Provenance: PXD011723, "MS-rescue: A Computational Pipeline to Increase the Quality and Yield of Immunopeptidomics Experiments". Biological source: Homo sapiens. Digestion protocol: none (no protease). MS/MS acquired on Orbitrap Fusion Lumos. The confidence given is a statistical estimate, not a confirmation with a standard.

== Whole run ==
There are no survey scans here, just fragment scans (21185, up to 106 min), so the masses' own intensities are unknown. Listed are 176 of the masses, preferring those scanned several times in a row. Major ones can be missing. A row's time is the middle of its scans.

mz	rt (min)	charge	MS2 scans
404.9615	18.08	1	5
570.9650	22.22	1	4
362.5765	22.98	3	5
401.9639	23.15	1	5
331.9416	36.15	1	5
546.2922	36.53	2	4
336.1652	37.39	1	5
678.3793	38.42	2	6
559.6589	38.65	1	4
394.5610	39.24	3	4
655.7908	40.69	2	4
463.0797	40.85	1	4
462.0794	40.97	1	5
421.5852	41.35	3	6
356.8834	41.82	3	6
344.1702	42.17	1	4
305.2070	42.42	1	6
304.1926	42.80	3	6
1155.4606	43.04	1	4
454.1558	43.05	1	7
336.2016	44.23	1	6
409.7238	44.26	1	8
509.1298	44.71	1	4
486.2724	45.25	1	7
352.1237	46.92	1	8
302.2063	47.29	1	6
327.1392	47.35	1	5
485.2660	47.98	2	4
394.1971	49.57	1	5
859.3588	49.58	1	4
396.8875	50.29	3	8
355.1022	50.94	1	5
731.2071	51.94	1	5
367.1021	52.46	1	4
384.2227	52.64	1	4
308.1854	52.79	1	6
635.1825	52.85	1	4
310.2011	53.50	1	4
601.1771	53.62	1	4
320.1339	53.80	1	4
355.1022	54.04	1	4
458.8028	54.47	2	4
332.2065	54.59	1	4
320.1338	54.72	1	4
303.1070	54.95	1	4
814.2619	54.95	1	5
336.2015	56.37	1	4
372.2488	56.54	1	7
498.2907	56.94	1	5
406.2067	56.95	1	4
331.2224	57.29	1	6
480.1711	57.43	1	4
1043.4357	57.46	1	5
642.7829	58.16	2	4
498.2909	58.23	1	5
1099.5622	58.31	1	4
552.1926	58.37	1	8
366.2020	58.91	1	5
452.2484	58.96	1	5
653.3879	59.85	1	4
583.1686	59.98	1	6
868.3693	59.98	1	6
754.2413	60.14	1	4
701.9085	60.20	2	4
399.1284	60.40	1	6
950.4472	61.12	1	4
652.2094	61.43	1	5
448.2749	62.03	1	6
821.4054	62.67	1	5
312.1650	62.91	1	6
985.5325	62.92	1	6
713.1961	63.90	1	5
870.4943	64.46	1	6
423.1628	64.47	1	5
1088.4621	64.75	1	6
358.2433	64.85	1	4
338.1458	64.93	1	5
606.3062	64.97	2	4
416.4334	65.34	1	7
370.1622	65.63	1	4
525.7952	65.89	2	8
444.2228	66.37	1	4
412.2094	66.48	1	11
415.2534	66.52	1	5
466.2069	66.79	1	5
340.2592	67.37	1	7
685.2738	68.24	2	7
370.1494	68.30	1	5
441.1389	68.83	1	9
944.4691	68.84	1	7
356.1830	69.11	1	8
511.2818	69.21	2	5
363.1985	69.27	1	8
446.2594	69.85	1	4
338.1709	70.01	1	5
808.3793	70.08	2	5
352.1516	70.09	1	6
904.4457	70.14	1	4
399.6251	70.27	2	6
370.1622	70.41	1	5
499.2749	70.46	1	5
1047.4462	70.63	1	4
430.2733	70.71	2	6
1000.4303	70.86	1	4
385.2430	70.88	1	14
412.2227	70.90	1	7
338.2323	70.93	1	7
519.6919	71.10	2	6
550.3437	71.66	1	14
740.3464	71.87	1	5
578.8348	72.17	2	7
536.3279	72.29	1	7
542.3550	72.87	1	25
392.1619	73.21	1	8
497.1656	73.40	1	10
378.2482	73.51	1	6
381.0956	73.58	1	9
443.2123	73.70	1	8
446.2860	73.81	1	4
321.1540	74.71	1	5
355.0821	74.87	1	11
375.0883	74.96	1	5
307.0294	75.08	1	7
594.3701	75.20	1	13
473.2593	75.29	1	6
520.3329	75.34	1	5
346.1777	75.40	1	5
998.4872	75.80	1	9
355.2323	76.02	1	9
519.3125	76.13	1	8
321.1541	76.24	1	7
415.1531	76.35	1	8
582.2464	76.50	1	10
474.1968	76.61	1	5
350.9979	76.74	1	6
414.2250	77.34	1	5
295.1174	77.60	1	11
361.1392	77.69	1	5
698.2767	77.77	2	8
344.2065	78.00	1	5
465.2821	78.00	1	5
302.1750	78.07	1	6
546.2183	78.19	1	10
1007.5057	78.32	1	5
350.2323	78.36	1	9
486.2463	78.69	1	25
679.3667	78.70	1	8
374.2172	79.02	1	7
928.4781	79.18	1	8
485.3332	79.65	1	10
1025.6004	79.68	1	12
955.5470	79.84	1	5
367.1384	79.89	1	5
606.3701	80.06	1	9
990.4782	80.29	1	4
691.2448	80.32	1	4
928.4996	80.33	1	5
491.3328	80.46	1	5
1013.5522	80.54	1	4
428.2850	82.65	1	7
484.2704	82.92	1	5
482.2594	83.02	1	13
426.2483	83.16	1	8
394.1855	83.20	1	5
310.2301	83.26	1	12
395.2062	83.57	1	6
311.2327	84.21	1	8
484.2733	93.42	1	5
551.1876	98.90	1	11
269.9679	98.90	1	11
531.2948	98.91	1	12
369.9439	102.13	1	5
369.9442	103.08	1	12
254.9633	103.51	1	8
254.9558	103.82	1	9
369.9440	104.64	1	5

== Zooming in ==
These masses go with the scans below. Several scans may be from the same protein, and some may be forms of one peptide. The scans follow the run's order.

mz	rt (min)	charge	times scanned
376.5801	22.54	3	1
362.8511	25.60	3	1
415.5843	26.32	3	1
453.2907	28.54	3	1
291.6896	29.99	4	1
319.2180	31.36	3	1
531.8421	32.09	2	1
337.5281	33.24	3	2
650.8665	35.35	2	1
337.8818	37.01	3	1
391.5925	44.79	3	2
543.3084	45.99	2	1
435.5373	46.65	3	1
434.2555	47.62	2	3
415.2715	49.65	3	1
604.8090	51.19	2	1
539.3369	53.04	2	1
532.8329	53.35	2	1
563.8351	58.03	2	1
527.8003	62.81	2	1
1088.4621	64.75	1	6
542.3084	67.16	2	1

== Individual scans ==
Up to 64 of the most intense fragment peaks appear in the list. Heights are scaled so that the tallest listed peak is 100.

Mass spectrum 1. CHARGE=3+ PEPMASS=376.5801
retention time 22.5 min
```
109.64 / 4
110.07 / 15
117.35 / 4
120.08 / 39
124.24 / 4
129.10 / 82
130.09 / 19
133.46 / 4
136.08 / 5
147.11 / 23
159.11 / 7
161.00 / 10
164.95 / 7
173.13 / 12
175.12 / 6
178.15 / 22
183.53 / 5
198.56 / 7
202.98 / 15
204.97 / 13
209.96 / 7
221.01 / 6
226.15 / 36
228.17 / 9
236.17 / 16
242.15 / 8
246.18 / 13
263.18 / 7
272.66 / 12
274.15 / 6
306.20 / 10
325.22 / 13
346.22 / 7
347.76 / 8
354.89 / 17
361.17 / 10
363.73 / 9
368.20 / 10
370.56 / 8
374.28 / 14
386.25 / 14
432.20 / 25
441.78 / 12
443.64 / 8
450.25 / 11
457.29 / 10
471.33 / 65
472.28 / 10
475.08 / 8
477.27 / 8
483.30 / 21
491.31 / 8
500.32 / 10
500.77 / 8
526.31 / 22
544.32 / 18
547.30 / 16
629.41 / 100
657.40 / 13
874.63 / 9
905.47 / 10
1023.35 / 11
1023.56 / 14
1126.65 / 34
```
Sequence: ATRKSLPKVK
ID confidence: 99%
Peaks accounted for:
m/z 129.10: y1-H2O
m/z 130.09: y1-NH3
m/z 147.11: y1
m/z 228.17: y2-H2O
m/z 236.17: y4++
m/z 246.18: y2
m/z 272.66: b5++
m/z 325.22: int. PKV
m/z 374.28: y3
m/z 386.25: int. TRK
m/z 441.78: b8++
m/z 457.29: b4
m/z 471.33: y4
m/z 491.31: b9++
m/z 526.31: b5-H2O
m/z 544.32: b5
m/z 629.41: a6
m/z 657.40: b6

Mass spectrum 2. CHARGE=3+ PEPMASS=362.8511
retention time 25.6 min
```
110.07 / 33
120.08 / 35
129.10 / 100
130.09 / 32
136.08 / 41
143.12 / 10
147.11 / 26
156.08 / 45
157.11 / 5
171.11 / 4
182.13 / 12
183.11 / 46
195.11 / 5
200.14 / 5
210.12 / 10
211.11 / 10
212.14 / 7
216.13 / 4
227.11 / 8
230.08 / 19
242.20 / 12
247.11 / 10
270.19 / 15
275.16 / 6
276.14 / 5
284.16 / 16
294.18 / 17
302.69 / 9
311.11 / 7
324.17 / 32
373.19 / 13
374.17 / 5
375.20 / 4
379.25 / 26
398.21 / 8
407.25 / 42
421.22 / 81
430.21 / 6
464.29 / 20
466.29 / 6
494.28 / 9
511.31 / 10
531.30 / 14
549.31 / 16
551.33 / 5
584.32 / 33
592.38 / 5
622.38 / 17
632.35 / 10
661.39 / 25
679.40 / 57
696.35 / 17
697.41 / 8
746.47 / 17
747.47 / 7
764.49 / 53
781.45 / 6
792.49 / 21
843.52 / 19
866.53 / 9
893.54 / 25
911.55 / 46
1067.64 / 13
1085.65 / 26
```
Sequence: QVYM[Oxidation]KPPAH
ID confidence: 99%
Peaks accounted for:
m/z 110.07: H immonium
m/z 136.08: Y immonium
m/z 156.08: y1
m/z 200.14: a2
m/z 210.12: b2-H2O
m/z 211.11: y4++
m/z 227.11: y2
m/z 275.16: y5++
m/z 324.17: y3
m/z 373.19: b3-H2O
m/z 374.17: b3-NH3
m/z 398.21: y7-CH4SO++
m/z 421.22: y4
m/z 430.21: y7++
m/z 549.31: y5
m/z 632.35: y6-CH4SO
m/z 696.35: y6
Another precursor seems to contribute: RIHSKGIFK, charge 3, m/z 362.56; its peaks: y1 147.11, b2 270.19, y2 294.18, b3 407.25, y4 464.29, b4 494.28, y5 592.38, b5 622.38, b6 679.40, b7 792.49

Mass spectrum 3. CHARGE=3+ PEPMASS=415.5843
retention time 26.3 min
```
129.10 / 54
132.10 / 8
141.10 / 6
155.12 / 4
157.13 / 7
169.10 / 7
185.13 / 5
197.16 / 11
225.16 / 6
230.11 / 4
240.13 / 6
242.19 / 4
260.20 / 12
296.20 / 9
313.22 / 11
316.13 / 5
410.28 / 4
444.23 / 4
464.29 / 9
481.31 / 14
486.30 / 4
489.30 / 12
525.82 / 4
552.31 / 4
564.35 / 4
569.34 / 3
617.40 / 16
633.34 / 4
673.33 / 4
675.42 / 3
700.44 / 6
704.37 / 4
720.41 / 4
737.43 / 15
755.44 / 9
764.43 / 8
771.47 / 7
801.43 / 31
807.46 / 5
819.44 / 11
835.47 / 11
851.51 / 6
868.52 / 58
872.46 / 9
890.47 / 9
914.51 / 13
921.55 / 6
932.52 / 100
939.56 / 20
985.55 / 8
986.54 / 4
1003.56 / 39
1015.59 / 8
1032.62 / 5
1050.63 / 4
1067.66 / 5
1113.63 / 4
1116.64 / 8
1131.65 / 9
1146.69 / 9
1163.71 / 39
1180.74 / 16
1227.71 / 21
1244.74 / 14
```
Sequence: KLAPAM[Oxidation]KTQKL
ID confidence: 99%
Peaks accounted for:
m/z 132.10: y1
m/z 225.16: b2-NH3
m/z 240.13: int. APA
m/z 242.19: b2
m/z 260.20: y2
m/z 296.20: b3-NH3
m/z 313.22: b3
m/z 316.13: int. PAM[Oxidation]
m/z 410.28: b4
m/z 444.23: int. PAM[Oxidation]K
m/z 464.29: b5-NH3
m/z 481.31: b5
m/z 486.30: int. KTQK
m/z 489.30: y4
m/z 564.35: b6-CH4SO
m/z 617.40: y5
m/z 673.33: int. PAM[Oxidation]KTQ
m/z 700.44: y6-CH4SO
m/z 764.43: y6
m/z 771.47: y7-CH4SO
m/z 835.47: y7
m/z 868.52: y8-CH4SO
m/z 914.51: y8-H2O
m/z 921.55: b9-CH4SO
m/z 932.52: y8
m/z 939.56: y9-CH4SO
m/z 985.55: b9
m/z 986.54: y9-NH3
m/z 1003.56: y9
m/z 1116.64: y10
m/z 1244.74: prec

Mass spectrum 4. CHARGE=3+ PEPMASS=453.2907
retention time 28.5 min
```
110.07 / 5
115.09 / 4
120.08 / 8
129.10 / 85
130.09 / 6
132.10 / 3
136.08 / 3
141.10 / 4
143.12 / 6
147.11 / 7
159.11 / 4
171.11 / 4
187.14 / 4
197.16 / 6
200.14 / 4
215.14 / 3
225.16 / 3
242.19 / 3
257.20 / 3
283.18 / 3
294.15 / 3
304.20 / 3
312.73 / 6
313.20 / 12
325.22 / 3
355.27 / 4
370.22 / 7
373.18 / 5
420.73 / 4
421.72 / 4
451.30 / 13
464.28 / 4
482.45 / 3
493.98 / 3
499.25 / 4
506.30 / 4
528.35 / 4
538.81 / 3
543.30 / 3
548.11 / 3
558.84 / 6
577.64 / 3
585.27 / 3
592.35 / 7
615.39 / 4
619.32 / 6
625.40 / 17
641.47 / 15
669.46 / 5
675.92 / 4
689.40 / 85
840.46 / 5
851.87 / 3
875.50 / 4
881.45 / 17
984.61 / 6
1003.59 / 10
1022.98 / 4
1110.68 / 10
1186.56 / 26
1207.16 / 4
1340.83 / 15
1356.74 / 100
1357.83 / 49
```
Sequence: KIIKSVPGKLM[Oxidation]K
ID confidence: 99%
Peaks accounted for:
m/z 129.10: y1-H2O
m/z 130.09: y1-NH3
m/z 147.11: y1
m/z 225.16: b2-NH3
m/z 242.19: b2
m/z 283.18: int. PGK
m/z 294.15: y2
m/z 355.27: b3
m/z 528.35: y5-CH4SO
m/z 543.30: int. PGKLM[Oxidation]
m/z 558.84: y10++
m/z 592.35: y5
m/z 615.39: y11++
m/z 625.40: y6-CH4SO
m/z 641.47: a6
m/z 669.46: b6
m/z 689.40: y6
m/z 875.50: y8
m/z 1003.59: y9

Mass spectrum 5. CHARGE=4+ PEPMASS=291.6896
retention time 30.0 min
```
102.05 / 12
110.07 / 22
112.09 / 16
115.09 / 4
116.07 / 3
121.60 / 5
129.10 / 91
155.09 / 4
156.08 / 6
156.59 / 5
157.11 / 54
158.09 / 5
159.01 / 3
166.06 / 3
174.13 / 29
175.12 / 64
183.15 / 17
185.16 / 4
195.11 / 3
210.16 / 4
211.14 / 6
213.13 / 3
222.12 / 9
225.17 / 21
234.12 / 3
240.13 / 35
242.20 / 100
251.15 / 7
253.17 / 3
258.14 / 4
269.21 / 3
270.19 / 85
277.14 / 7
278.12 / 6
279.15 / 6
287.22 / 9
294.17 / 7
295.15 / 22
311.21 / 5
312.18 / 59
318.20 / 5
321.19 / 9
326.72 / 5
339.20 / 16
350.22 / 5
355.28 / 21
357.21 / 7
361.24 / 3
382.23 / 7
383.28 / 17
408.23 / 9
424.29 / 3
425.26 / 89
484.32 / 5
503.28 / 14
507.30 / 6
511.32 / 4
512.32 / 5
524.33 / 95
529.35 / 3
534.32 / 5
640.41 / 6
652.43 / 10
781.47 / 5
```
Sequence: RIIEKVIHR
ID confidence: 99%
Peaks accounted for:
m/z 102.05: E immonium
m/z 110.07: H immonium
m/z 112.09: R-NH3 immonium
m/z 156.59: y2++
m/z 157.11: y1-H2O
m/z 158.09: y1-NH3
m/z 175.12: y1
m/z 213.13: y3++
m/z 240.13: int. EK-H2O
m/z 242.20: a2
m/z 251.15: int. IH
m/z 253.17: b2-NH3
m/z 258.14: int. EK
m/z 270.19: b2
m/z 294.17: y2-H2O
m/z 295.15: y2-NH3
m/z 312.18: y2
m/z 318.20: y5-NH3++
m/z 326.72: y5++
m/z 339.20: int. EKV-H2O
m/z 350.22: int. VIH
m/z 355.28: a3
m/z 357.21: int. EKV
m/z 361.24: b6-H2O++
m/z 382.23: y6-H2O++
m/z 383.28: b3
m/z 408.23: y3-NH3
m/z 425.26: y3
m/z 484.32: a4
m/z 507.30: y4-NH3
m/z 512.32: b4
m/z 524.33: y4
m/z 640.41: b5
m/z 652.43: y5
m/z 781.47: y6

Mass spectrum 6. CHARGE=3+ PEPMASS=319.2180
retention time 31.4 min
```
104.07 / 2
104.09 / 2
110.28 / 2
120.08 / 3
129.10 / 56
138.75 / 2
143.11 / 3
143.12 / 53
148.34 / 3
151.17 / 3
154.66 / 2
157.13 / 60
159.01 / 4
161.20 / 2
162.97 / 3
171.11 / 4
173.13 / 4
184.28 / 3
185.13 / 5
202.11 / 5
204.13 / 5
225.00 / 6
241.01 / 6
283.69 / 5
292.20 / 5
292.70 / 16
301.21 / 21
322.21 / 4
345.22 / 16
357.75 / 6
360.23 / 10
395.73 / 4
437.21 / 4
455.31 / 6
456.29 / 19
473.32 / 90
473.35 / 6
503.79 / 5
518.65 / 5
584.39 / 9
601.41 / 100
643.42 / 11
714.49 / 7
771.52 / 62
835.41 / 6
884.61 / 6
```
Sequence: AIGLKLRGK
ID confidence: 99%
Peaks accounted for:
m/z 129.10: y1-H2O
m/z 143.12: int. IG-CO
m/z 157.13: a2
m/z 171.11: int. IG
m/z 185.13: b2
m/z 204.13: y2
m/z 292.70: y5-NH3++
m/z 301.21: y5++
m/z 357.75: y6++
m/z 360.23: y3
m/z 455.31: y4-H2O
m/z 456.29: y4-NH3
m/z 473.32: y4
m/z 584.39: y5-NH3
m/z 601.41: y5
m/z 714.49: y6
m/z 771.52: y7
m/z 884.61: y8

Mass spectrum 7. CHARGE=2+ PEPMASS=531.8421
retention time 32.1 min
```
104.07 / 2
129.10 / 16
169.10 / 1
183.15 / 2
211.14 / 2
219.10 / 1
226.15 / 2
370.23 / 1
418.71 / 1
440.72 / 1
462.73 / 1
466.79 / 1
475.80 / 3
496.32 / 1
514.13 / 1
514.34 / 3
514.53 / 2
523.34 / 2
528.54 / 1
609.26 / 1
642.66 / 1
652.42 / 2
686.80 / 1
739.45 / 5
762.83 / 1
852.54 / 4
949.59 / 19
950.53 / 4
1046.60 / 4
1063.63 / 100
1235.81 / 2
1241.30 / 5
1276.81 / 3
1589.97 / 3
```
Sequence: LPISHKRVL
ID confidence: 99%
Peaks accounted for:
m/z 183.15: a2
m/z 211.14: b2
m/z 370.23: y6++
m/z 652.42: y5
m/z 739.45: y6
m/z 852.54: y7
m/z 949.59: y8

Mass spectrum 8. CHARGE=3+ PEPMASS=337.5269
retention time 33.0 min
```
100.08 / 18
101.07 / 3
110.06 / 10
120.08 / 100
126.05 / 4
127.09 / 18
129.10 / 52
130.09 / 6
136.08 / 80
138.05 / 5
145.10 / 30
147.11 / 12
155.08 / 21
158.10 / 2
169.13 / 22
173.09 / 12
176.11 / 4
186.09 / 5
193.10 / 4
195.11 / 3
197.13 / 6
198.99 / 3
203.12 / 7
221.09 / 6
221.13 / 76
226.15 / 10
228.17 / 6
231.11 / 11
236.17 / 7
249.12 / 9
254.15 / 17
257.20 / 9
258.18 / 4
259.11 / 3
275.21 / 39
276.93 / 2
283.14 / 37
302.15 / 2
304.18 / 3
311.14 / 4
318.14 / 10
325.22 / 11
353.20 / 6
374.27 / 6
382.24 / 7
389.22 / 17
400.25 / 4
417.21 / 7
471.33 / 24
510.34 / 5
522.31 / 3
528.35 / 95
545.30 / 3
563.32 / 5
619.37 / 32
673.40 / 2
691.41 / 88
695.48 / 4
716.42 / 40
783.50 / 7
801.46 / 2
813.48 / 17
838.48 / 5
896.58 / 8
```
Sequence: ATFYGPVKK
ID confidence: 99%
Peaks accounted for:
m/z 120.08: F immonium
m/z 129.10: y1-H2O
m/z 130.09: y1-NH3
m/z 136.08: Y immonium
m/z 145.10: a2
m/z 147.11: y1
m/z 155.08: b2-H2O
m/z 173.09: b2
m/z 193.10: int. YG-CO
m/z 221.09: int. YG
m/z 221.13: int. TF-CO
m/z 228.17: int. VK
m/z 231.11: int. TF-H2O
m/z 236.17: y4++
m/z 249.12: int. TF
m/z 254.15: int. GPV
m/z 257.20: y2-H2O
m/z 258.18: y2-NH3
m/z 275.21: y2
m/z 283.14: int. FY-CO
m/z 302.15: b3-H2O
m/z 311.14: int. FY
m/z 318.14: int. YGP
m/z 325.22: int. PVK
m/z 374.27: y3
m/z 382.24: int. GPVK
m/z 417.21: int. YGPV
m/z 471.33: y4
m/z 528.35: y5
m/z 691.41: y6
m/z 838.48: y7
Another precursor seems to contribute: VPPPPHRPL, charge 3, m/z 337.20; its peaks: b2 197.13, y4 522.31, y5 619.37, y6 716.42, y7 813.48

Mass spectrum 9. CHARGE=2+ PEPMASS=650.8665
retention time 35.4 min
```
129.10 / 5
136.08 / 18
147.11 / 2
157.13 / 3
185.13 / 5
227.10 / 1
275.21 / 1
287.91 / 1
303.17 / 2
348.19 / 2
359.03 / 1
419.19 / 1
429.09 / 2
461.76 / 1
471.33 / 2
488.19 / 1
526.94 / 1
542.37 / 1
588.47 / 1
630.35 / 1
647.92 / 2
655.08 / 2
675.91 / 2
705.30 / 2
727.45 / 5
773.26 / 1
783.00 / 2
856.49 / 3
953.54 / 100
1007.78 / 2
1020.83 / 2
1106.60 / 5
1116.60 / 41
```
Sequence: ALYPEGQAPVKK
ID confidence: 99%
Peaks accounted for:
m/z 129.10: y1-H2O
m/z 136.08: Y immonium
m/z 147.11: y1
m/z 157.13: a2
m/z 185.13: b2
m/z 227.10: int. PE
m/z 275.21: y2
m/z 348.19: b3
m/z 471.33: y4
m/z 542.37: y5
m/z 727.45: y7
m/z 856.49: y8
m/z 953.54: y9
m/z 1116.60: y10

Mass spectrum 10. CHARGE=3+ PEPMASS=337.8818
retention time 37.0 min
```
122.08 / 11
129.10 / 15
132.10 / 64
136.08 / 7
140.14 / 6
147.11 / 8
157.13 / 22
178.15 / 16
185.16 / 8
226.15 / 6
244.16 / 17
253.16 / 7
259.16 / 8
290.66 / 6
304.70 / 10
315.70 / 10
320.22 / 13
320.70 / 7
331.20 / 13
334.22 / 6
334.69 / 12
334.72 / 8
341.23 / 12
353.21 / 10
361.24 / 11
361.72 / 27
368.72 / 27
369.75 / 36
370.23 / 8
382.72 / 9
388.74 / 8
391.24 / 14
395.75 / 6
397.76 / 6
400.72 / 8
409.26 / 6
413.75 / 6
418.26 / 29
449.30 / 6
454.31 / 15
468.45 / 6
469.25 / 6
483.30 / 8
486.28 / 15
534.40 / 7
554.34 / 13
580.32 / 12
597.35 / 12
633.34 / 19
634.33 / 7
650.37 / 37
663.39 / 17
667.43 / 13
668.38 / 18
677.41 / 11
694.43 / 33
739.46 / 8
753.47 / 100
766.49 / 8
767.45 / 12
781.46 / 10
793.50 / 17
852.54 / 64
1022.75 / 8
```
Sequence: NPRTKALVL
ID confidence: 99%
Peaks accounted for:
m/z 132.10: y1
m/z 290.66: b5-NH3++
m/z 334.69: b6++
m/z 382.72: b7-NH3++
m/z 391.24: b7++
m/z 449.30: y8++
m/z 469.25: b4
m/z 483.30: int. PRTK
m/z 554.34: int. PRTKA
m/z 580.32: b5-NH3
m/z 597.35: b5
m/z 650.37: b6-H2O
m/z 667.43: int. PRTKAL
m/z 668.38: b6
m/z 753.47: a7
m/z 781.46: b7

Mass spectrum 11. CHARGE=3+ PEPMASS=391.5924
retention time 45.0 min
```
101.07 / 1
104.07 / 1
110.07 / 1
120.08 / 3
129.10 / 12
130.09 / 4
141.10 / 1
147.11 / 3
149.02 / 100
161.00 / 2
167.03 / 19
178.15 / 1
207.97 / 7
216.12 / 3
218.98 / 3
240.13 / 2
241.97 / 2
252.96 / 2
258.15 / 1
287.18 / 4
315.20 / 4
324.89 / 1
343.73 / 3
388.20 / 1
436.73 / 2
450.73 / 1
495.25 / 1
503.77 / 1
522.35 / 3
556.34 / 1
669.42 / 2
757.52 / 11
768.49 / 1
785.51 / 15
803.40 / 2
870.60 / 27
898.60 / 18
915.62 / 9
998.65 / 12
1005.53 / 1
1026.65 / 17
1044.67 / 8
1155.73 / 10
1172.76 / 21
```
Sequence: RIFRLVLQK
ID confidence: 99%
Peaks accounted for:
m/z 101.07: Q immonium
m/z 120.08: F immonium
m/z 129.10: y1-H2O
m/z 130.09: y1-NH3
m/z 147.11: y1
m/z 258.15: y2-NH3
m/z 287.18: b4++
m/z 343.73: b5++
m/z 556.34: b4-NH3
m/z 669.42: b5-NH3
m/z 757.52: a6
m/z 768.49: b6-NH3
m/z 785.51: b6
m/z 870.60: a7
m/z 898.60: b7
m/z 1026.65: b8
m/z 1172.76: prec

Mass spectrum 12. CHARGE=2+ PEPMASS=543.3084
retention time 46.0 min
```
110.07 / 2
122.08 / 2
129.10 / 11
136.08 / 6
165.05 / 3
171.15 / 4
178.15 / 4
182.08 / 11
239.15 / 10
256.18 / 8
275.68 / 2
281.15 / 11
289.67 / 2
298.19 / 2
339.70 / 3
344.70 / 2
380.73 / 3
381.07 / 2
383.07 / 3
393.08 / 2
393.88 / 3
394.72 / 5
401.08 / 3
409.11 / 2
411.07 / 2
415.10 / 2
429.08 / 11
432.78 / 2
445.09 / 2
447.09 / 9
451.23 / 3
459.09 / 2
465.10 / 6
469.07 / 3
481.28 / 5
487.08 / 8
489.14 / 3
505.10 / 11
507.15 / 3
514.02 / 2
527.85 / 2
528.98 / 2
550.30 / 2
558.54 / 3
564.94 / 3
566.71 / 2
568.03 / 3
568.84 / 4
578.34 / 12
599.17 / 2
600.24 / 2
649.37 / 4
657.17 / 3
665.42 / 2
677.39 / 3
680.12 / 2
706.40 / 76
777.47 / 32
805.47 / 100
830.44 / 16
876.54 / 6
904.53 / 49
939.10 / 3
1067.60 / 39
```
Sequence: VRPPQQVVY
ID confidence: 99%
Peaks accounted for:
m/z 136.08: Y immonium
m/z 182.08: y1
m/z 239.15: b2-NH3
m/z 256.18: b2
m/z 281.15: y2
m/z 289.67: b5++
m/z 344.70: b6-H2O++
m/z 394.72: b7-NH3++
m/z 451.23: int. PPQQ
m/z 550.30: int. PPQQV
m/z 578.34: b5
m/z 649.37: int. PPQQVV
m/z 706.40: b6
m/z 777.47: a7
m/z 805.47: b7
m/z 830.44: y7
m/z 876.54: a8
m/z 904.53: b8

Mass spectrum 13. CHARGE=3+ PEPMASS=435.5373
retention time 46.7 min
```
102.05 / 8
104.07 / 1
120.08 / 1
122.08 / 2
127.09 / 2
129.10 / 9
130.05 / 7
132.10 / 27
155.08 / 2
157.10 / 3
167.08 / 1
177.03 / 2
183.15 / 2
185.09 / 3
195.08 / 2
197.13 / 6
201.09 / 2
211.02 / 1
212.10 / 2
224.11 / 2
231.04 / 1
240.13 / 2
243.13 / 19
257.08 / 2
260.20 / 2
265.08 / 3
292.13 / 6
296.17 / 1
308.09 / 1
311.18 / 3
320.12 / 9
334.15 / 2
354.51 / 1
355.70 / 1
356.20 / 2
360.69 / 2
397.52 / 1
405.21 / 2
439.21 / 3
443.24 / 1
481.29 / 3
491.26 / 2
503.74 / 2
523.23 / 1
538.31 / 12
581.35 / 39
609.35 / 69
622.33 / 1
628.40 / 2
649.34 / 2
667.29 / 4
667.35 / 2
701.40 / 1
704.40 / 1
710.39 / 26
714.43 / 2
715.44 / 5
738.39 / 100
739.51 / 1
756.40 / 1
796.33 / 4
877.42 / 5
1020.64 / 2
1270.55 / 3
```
Sequence: none found

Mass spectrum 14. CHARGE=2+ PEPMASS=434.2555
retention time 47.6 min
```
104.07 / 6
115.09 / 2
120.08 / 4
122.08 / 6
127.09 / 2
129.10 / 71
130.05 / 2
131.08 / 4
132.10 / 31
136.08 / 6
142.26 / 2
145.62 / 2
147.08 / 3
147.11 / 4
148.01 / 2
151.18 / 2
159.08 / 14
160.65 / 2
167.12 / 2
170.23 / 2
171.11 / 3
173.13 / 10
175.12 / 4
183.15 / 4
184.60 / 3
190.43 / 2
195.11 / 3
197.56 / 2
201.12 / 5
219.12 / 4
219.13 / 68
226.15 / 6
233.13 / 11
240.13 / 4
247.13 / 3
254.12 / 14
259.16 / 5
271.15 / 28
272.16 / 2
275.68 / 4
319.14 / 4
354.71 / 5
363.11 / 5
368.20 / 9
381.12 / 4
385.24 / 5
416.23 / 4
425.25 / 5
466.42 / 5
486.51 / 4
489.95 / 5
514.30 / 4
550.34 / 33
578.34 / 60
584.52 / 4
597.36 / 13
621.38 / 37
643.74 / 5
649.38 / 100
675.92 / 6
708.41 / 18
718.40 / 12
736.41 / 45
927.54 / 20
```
Sequence: NRPPIASL
ID confidence: 99%
Peaks accounted for:
m/z 131.08: int. AS-CO
m/z 132.10: y1
m/z 159.08: int. AS
m/z 167.12: int. PP-CO
m/z 195.11: int. PP
m/z 201.12: y2-H2O
m/z 219.13: y2
m/z 233.13: b4++
m/z 254.12: b2-NH3
m/z 271.15: b2
m/z 272.16: y3-H2O
m/z 368.20: b3
m/z 385.24: y4-H2O
m/z 425.25: prec-H2O++
m/z 550.34: a5
m/z 578.34: b5
m/z 597.36: y6
m/z 621.38: a6
m/z 649.38: b6
m/z 708.41: a7
m/z 718.40: b7-H2O
m/z 736.41: b7

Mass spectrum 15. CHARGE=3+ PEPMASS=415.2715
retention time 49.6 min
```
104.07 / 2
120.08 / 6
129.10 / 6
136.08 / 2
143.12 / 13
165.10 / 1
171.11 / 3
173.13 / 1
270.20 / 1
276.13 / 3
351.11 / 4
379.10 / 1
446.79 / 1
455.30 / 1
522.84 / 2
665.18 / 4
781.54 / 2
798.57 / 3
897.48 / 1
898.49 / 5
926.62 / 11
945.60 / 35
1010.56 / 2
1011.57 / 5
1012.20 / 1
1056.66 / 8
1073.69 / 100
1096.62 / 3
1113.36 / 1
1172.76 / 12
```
Sequence: AVFQIILRRK
ID confidence: 90%
Peaks accounted for:
m/z 120.08: F immonium
m/z 129.10: y1-H2O
m/z 143.12: a2
m/z 171.11: b2
m/z 276.13: int. FQ
m/z 455.30: y7-NH3++
m/z 781.54: y6-NH3
m/z 798.57: y6
m/z 926.62: y7
m/z 1056.66: y8-NH3
m/z 1073.69: y8
m/z 1172.76: y9

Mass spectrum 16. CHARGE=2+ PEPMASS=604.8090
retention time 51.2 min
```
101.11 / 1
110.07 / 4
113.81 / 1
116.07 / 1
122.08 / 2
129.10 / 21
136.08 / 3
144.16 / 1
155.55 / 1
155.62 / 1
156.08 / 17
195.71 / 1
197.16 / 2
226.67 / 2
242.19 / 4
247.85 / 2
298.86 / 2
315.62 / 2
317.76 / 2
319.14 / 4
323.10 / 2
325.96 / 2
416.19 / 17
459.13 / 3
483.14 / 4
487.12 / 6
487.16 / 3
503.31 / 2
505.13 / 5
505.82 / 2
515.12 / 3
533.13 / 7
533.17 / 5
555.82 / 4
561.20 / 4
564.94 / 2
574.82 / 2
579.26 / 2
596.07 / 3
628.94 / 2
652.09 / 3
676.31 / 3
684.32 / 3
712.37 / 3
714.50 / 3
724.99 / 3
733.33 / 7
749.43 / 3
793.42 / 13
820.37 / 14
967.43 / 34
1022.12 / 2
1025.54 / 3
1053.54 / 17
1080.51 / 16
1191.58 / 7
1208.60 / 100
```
Sequence: KLFSGPYPYH
ID confidence: 99%
Peaks accounted for:
m/z 101.11: a1
m/z 110.07: H immonium
m/z 136.08: Y immonium
m/z 156.08: y1
m/z 242.19: b2
m/z 319.14: y2
m/z 416.19: y3
m/z 579.26: y4
m/z 676.31: y5
m/z 733.33: y6
m/z 793.42: b7
m/z 820.37: y7
m/z 967.43: y8
m/z 1025.54: a9
m/z 1053.54: b9
m/z 1080.51: y9
m/z 1208.60: prec

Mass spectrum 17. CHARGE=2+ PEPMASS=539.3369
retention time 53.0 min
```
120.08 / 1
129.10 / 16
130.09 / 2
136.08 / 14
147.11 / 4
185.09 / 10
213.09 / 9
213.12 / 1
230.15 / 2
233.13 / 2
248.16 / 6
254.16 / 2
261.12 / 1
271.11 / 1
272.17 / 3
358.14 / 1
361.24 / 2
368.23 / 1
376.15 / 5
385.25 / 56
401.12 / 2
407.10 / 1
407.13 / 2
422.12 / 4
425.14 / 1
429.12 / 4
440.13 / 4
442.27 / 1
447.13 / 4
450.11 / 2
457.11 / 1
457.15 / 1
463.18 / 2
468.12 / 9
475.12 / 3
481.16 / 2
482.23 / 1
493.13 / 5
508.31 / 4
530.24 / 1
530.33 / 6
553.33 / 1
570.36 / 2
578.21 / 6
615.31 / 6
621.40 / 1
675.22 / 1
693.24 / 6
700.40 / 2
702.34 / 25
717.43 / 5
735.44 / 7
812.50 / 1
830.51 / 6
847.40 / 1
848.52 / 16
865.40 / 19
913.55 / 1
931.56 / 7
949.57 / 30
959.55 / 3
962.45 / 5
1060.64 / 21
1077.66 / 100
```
Sequence: KTLNIFLTK
ID confidence: 99%
Peaks accounted for:
m/z 120.08: F immonium
m/z 129.10: y1-H2O
m/z 130.09: y1-NH3
m/z 147.11: y1
m/z 213.12: b2-NH3
m/z 230.15: b2
m/z 248.16: y2
m/z 361.24: y3
m/z 442.27: int. TLNI
m/z 508.31: y4
m/z 530.33: prec-H2O++
m/z 553.33: b5-NH3
m/z 570.36: b5
m/z 621.40: y5
m/z 700.40: b6-NH3
m/z 717.43: b6
m/z 735.44: y6
m/z 812.50: b7-H2O
m/z 830.51: b7
m/z 848.52: y7
m/z 913.55: b8-H2O
m/z 931.56: b8
m/z 949.57: y8
m/z 1077.66: prec
Another precursor seems to contribute: DPYSDDPRL, charge 2, m/z 539.25; its peaks: b2 213.09, b3 376.15, y3 385.25, b4 463.18, b5 578.21, y5 615.31, b6 693.24, y6 702.34, y7 865.40, y8 962.45

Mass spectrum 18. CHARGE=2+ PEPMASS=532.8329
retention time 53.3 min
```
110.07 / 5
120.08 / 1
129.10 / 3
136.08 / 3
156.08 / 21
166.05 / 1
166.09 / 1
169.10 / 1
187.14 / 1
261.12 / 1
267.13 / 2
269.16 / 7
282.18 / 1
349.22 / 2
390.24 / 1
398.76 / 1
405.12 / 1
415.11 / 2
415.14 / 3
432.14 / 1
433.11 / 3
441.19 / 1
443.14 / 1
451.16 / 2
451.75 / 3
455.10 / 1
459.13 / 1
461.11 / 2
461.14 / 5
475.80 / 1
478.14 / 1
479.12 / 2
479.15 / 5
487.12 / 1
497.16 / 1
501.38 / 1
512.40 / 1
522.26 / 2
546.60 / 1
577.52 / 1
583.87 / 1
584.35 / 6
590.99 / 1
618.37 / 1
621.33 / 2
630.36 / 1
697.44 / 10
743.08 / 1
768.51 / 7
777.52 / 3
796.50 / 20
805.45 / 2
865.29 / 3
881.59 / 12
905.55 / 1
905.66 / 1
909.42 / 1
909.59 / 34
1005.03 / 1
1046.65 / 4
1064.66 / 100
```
Sequence: RISNLIVLH
ID confidence: 95%
Peaks accounted for:
m/z 110.07: H immonium
m/z 156.08: y1
m/z 269.16: y2
m/z 349.22: b6++
m/z 390.24: b7-NH3++
m/z 398.76: b7++
m/z 584.35: b5
m/z 697.44: b6
m/z 768.51: a7
m/z 796.50: b7
m/z 881.59: a8
m/z 909.59: b8
m/z 1064.66: prec

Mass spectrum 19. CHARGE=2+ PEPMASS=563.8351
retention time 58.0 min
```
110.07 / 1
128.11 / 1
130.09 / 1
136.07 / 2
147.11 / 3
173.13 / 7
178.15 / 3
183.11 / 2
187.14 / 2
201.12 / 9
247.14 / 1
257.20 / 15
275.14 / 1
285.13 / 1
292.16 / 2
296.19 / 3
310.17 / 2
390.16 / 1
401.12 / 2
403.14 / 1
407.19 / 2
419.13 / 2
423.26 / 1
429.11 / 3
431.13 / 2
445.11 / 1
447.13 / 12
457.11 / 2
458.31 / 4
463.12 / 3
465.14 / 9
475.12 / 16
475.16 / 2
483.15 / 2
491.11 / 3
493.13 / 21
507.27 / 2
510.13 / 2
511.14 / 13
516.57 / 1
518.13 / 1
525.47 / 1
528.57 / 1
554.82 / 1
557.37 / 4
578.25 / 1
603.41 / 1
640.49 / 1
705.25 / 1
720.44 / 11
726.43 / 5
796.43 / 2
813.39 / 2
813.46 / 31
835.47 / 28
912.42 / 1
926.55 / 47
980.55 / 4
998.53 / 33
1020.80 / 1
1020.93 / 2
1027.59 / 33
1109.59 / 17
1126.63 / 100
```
Sequence: VTISFRIYK
ID confidence: 99%
Peaks accounted for:
m/z 130.09: y1-NH3
m/z 136.07: Y immonium
m/z 147.11: y1
m/z 173.13: a2
m/z 183.11: b2-H2O
m/z 201.12: b2
m/z 292.16: y2-H2O
m/z 296.19: b3-H2O
m/z 310.17: y2
m/z 423.26: y3
m/z 554.82: prec-H2O++
m/z 726.43: y5
m/z 796.43: y6-NH3
m/z 813.46: y6
m/z 926.55: y7
m/z 980.55: b8
m/z 1027.59: y8

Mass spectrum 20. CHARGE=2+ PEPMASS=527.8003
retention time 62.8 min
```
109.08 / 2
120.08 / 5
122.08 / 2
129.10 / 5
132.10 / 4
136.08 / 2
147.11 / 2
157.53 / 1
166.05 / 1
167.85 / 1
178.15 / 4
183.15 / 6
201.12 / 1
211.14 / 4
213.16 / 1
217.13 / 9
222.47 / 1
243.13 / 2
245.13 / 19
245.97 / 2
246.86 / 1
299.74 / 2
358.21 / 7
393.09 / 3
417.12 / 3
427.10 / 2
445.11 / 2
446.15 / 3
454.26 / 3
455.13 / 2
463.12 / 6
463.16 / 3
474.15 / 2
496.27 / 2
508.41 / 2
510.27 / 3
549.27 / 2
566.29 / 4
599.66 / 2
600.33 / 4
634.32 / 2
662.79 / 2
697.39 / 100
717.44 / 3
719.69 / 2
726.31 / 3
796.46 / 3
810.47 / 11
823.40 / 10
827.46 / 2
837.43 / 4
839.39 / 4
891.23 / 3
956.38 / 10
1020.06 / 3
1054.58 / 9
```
Sequence: FPIPPENKL
ID confidence: 98%
Peaks accounted for:
m/z 120.08: F immonium
m/z 132.10: y1
m/z 183.15: int. PI-CO
m/z 211.14: int. PI
m/z 217.13: a2
m/z 245.13: b2
m/z 358.21: b3
m/z 454.26: y8++
m/z 566.29: int. PPENK
m/z 600.33: y5
m/z 697.39: y6
m/z 810.47: y7

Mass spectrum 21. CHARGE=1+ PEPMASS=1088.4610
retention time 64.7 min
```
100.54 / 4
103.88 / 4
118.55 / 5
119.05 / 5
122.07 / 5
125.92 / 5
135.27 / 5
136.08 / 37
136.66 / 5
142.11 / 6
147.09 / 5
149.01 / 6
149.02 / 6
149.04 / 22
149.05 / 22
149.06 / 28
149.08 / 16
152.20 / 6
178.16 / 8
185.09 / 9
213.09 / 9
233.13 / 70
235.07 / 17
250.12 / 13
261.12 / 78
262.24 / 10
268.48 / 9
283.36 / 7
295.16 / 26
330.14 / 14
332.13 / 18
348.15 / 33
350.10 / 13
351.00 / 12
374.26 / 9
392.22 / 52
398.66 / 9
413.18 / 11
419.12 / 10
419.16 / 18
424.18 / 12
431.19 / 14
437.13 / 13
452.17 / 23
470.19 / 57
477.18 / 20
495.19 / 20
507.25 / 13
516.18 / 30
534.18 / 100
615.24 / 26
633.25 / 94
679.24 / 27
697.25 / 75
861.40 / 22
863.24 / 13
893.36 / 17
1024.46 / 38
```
Sequence: YPSM[Oxidation]SDPYL
ID confidence: 99%
Peaks accounted for:
m/z 136.08: Y immonium
m/z 233.13: a2
m/z 261.12: b2
m/z 295.16: y2
m/z 332.13: int. PSM[Oxidation]
m/z 348.15: b3
m/z 350.10: int. M[Oxidation]SD
m/z 392.22: y3
m/z 419.16: int. PSM[Oxidation]S
m/z 431.19: b4-CH4SO
m/z 437.13: int. SM[Oxidation]SD
m/z 477.18: b4-H2O
m/z 495.19: b4
m/z 507.25: y4
m/z 534.18: int. PSM[Oxidation]SD
m/z 633.25: b6-CH4SO
m/z 679.24: b6-H2O
m/z 697.25: b6
m/z 861.40: y8-CH4SO
m/z 893.36: b8-CH4SO
m/z 1024.46: prec-CH4SO

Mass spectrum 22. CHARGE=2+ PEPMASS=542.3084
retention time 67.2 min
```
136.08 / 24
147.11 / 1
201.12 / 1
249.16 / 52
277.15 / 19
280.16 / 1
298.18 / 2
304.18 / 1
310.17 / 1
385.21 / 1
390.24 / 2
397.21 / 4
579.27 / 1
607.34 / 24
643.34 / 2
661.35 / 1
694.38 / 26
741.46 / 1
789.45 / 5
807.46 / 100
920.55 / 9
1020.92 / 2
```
Sequence: YILSPLSYK
ID confidence: 99%
Peaks accounted for:
m/z 136.08: Y immonium
m/z 147.11: y1
m/z 201.12: int. LS
m/z 249.16: a2
m/z 277.15: b2
m/z 280.16: int. LSP-H2O
m/z 298.18: int. LSP
m/z 304.18: y5++
m/z 310.17: y2
m/z 385.21: int. SPLS
m/z 390.24: b3
m/z 397.21: y3
m/z 607.34: y5
m/z 694.38: y6
m/z 789.45: y7-H2O
m/z 807.46: y7
m/z 920.55: y8

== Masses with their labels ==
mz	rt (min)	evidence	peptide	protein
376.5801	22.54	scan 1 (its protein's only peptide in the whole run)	ATRKSLPKVK	DHRS7B (rests on one peptide)
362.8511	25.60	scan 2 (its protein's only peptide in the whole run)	QVYM[Oxidation]KPPAH	HDLBP (rests on one peptide)
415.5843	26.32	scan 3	KLAPAM[Oxidation]KTQKL	PRR14L
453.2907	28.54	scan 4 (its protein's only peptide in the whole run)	KIIKSVPGKLM[Oxidation]K	SNX14 (rests on one peptide)
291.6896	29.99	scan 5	RIIEKVIHR	MCM6
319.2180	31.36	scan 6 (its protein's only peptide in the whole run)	AIGLKLRGK	EDF1 (rests on one peptide)
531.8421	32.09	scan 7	LPISHKRVL	USP11
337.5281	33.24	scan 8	ATFYGPVKK	CUL3
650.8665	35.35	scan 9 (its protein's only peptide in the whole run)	ALYPEGQAPVKK	TAGLN2 (rests on one peptide)
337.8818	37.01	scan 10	NPRTKALVL	FMNL3 (or a close relative)
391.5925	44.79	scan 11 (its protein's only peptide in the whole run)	RIFRLVLQK	POLR3C (rests on one peptide)
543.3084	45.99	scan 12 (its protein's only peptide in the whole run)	VRPPQQVVY	PRDM10 (rests on one peptide)
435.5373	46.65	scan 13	unlabelled	-
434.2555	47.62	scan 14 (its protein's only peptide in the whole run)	NRPPIASL	KIF14 (rests on one peptide)
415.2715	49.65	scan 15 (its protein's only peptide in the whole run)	AVFQIILRRK	KIF2A (rests on one peptide)
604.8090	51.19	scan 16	KLFSGPYPYH	FBXO38
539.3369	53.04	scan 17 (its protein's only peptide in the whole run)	KTLNIFLTK	NEK9 (rests on one peptide)
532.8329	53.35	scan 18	RISNLIVLH	MCM6
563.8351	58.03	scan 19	VTISFRIYK	RTN3 (or a close relative)
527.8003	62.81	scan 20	FPIPPENKL	FBXO38
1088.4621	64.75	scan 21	YPSM[Oxidation]SDPYL	YTHDF1
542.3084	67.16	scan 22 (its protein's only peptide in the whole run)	YILSPLSYK	SLC25A43 (rests on one peptide)

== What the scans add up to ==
- Scans 5 and 18: 2 peptides of DNA replication licensing factor MCM6 (MCM6, Q14566). These scans cover residues 722-730 and 771-779 of its 821 residues.
- Scans 16 and 20: 2 peptides of F-box only protein 38 (FBXO38, Q6PIJ6). These scans cover residues 175-183 and 1017-1026 of its 1188 residues.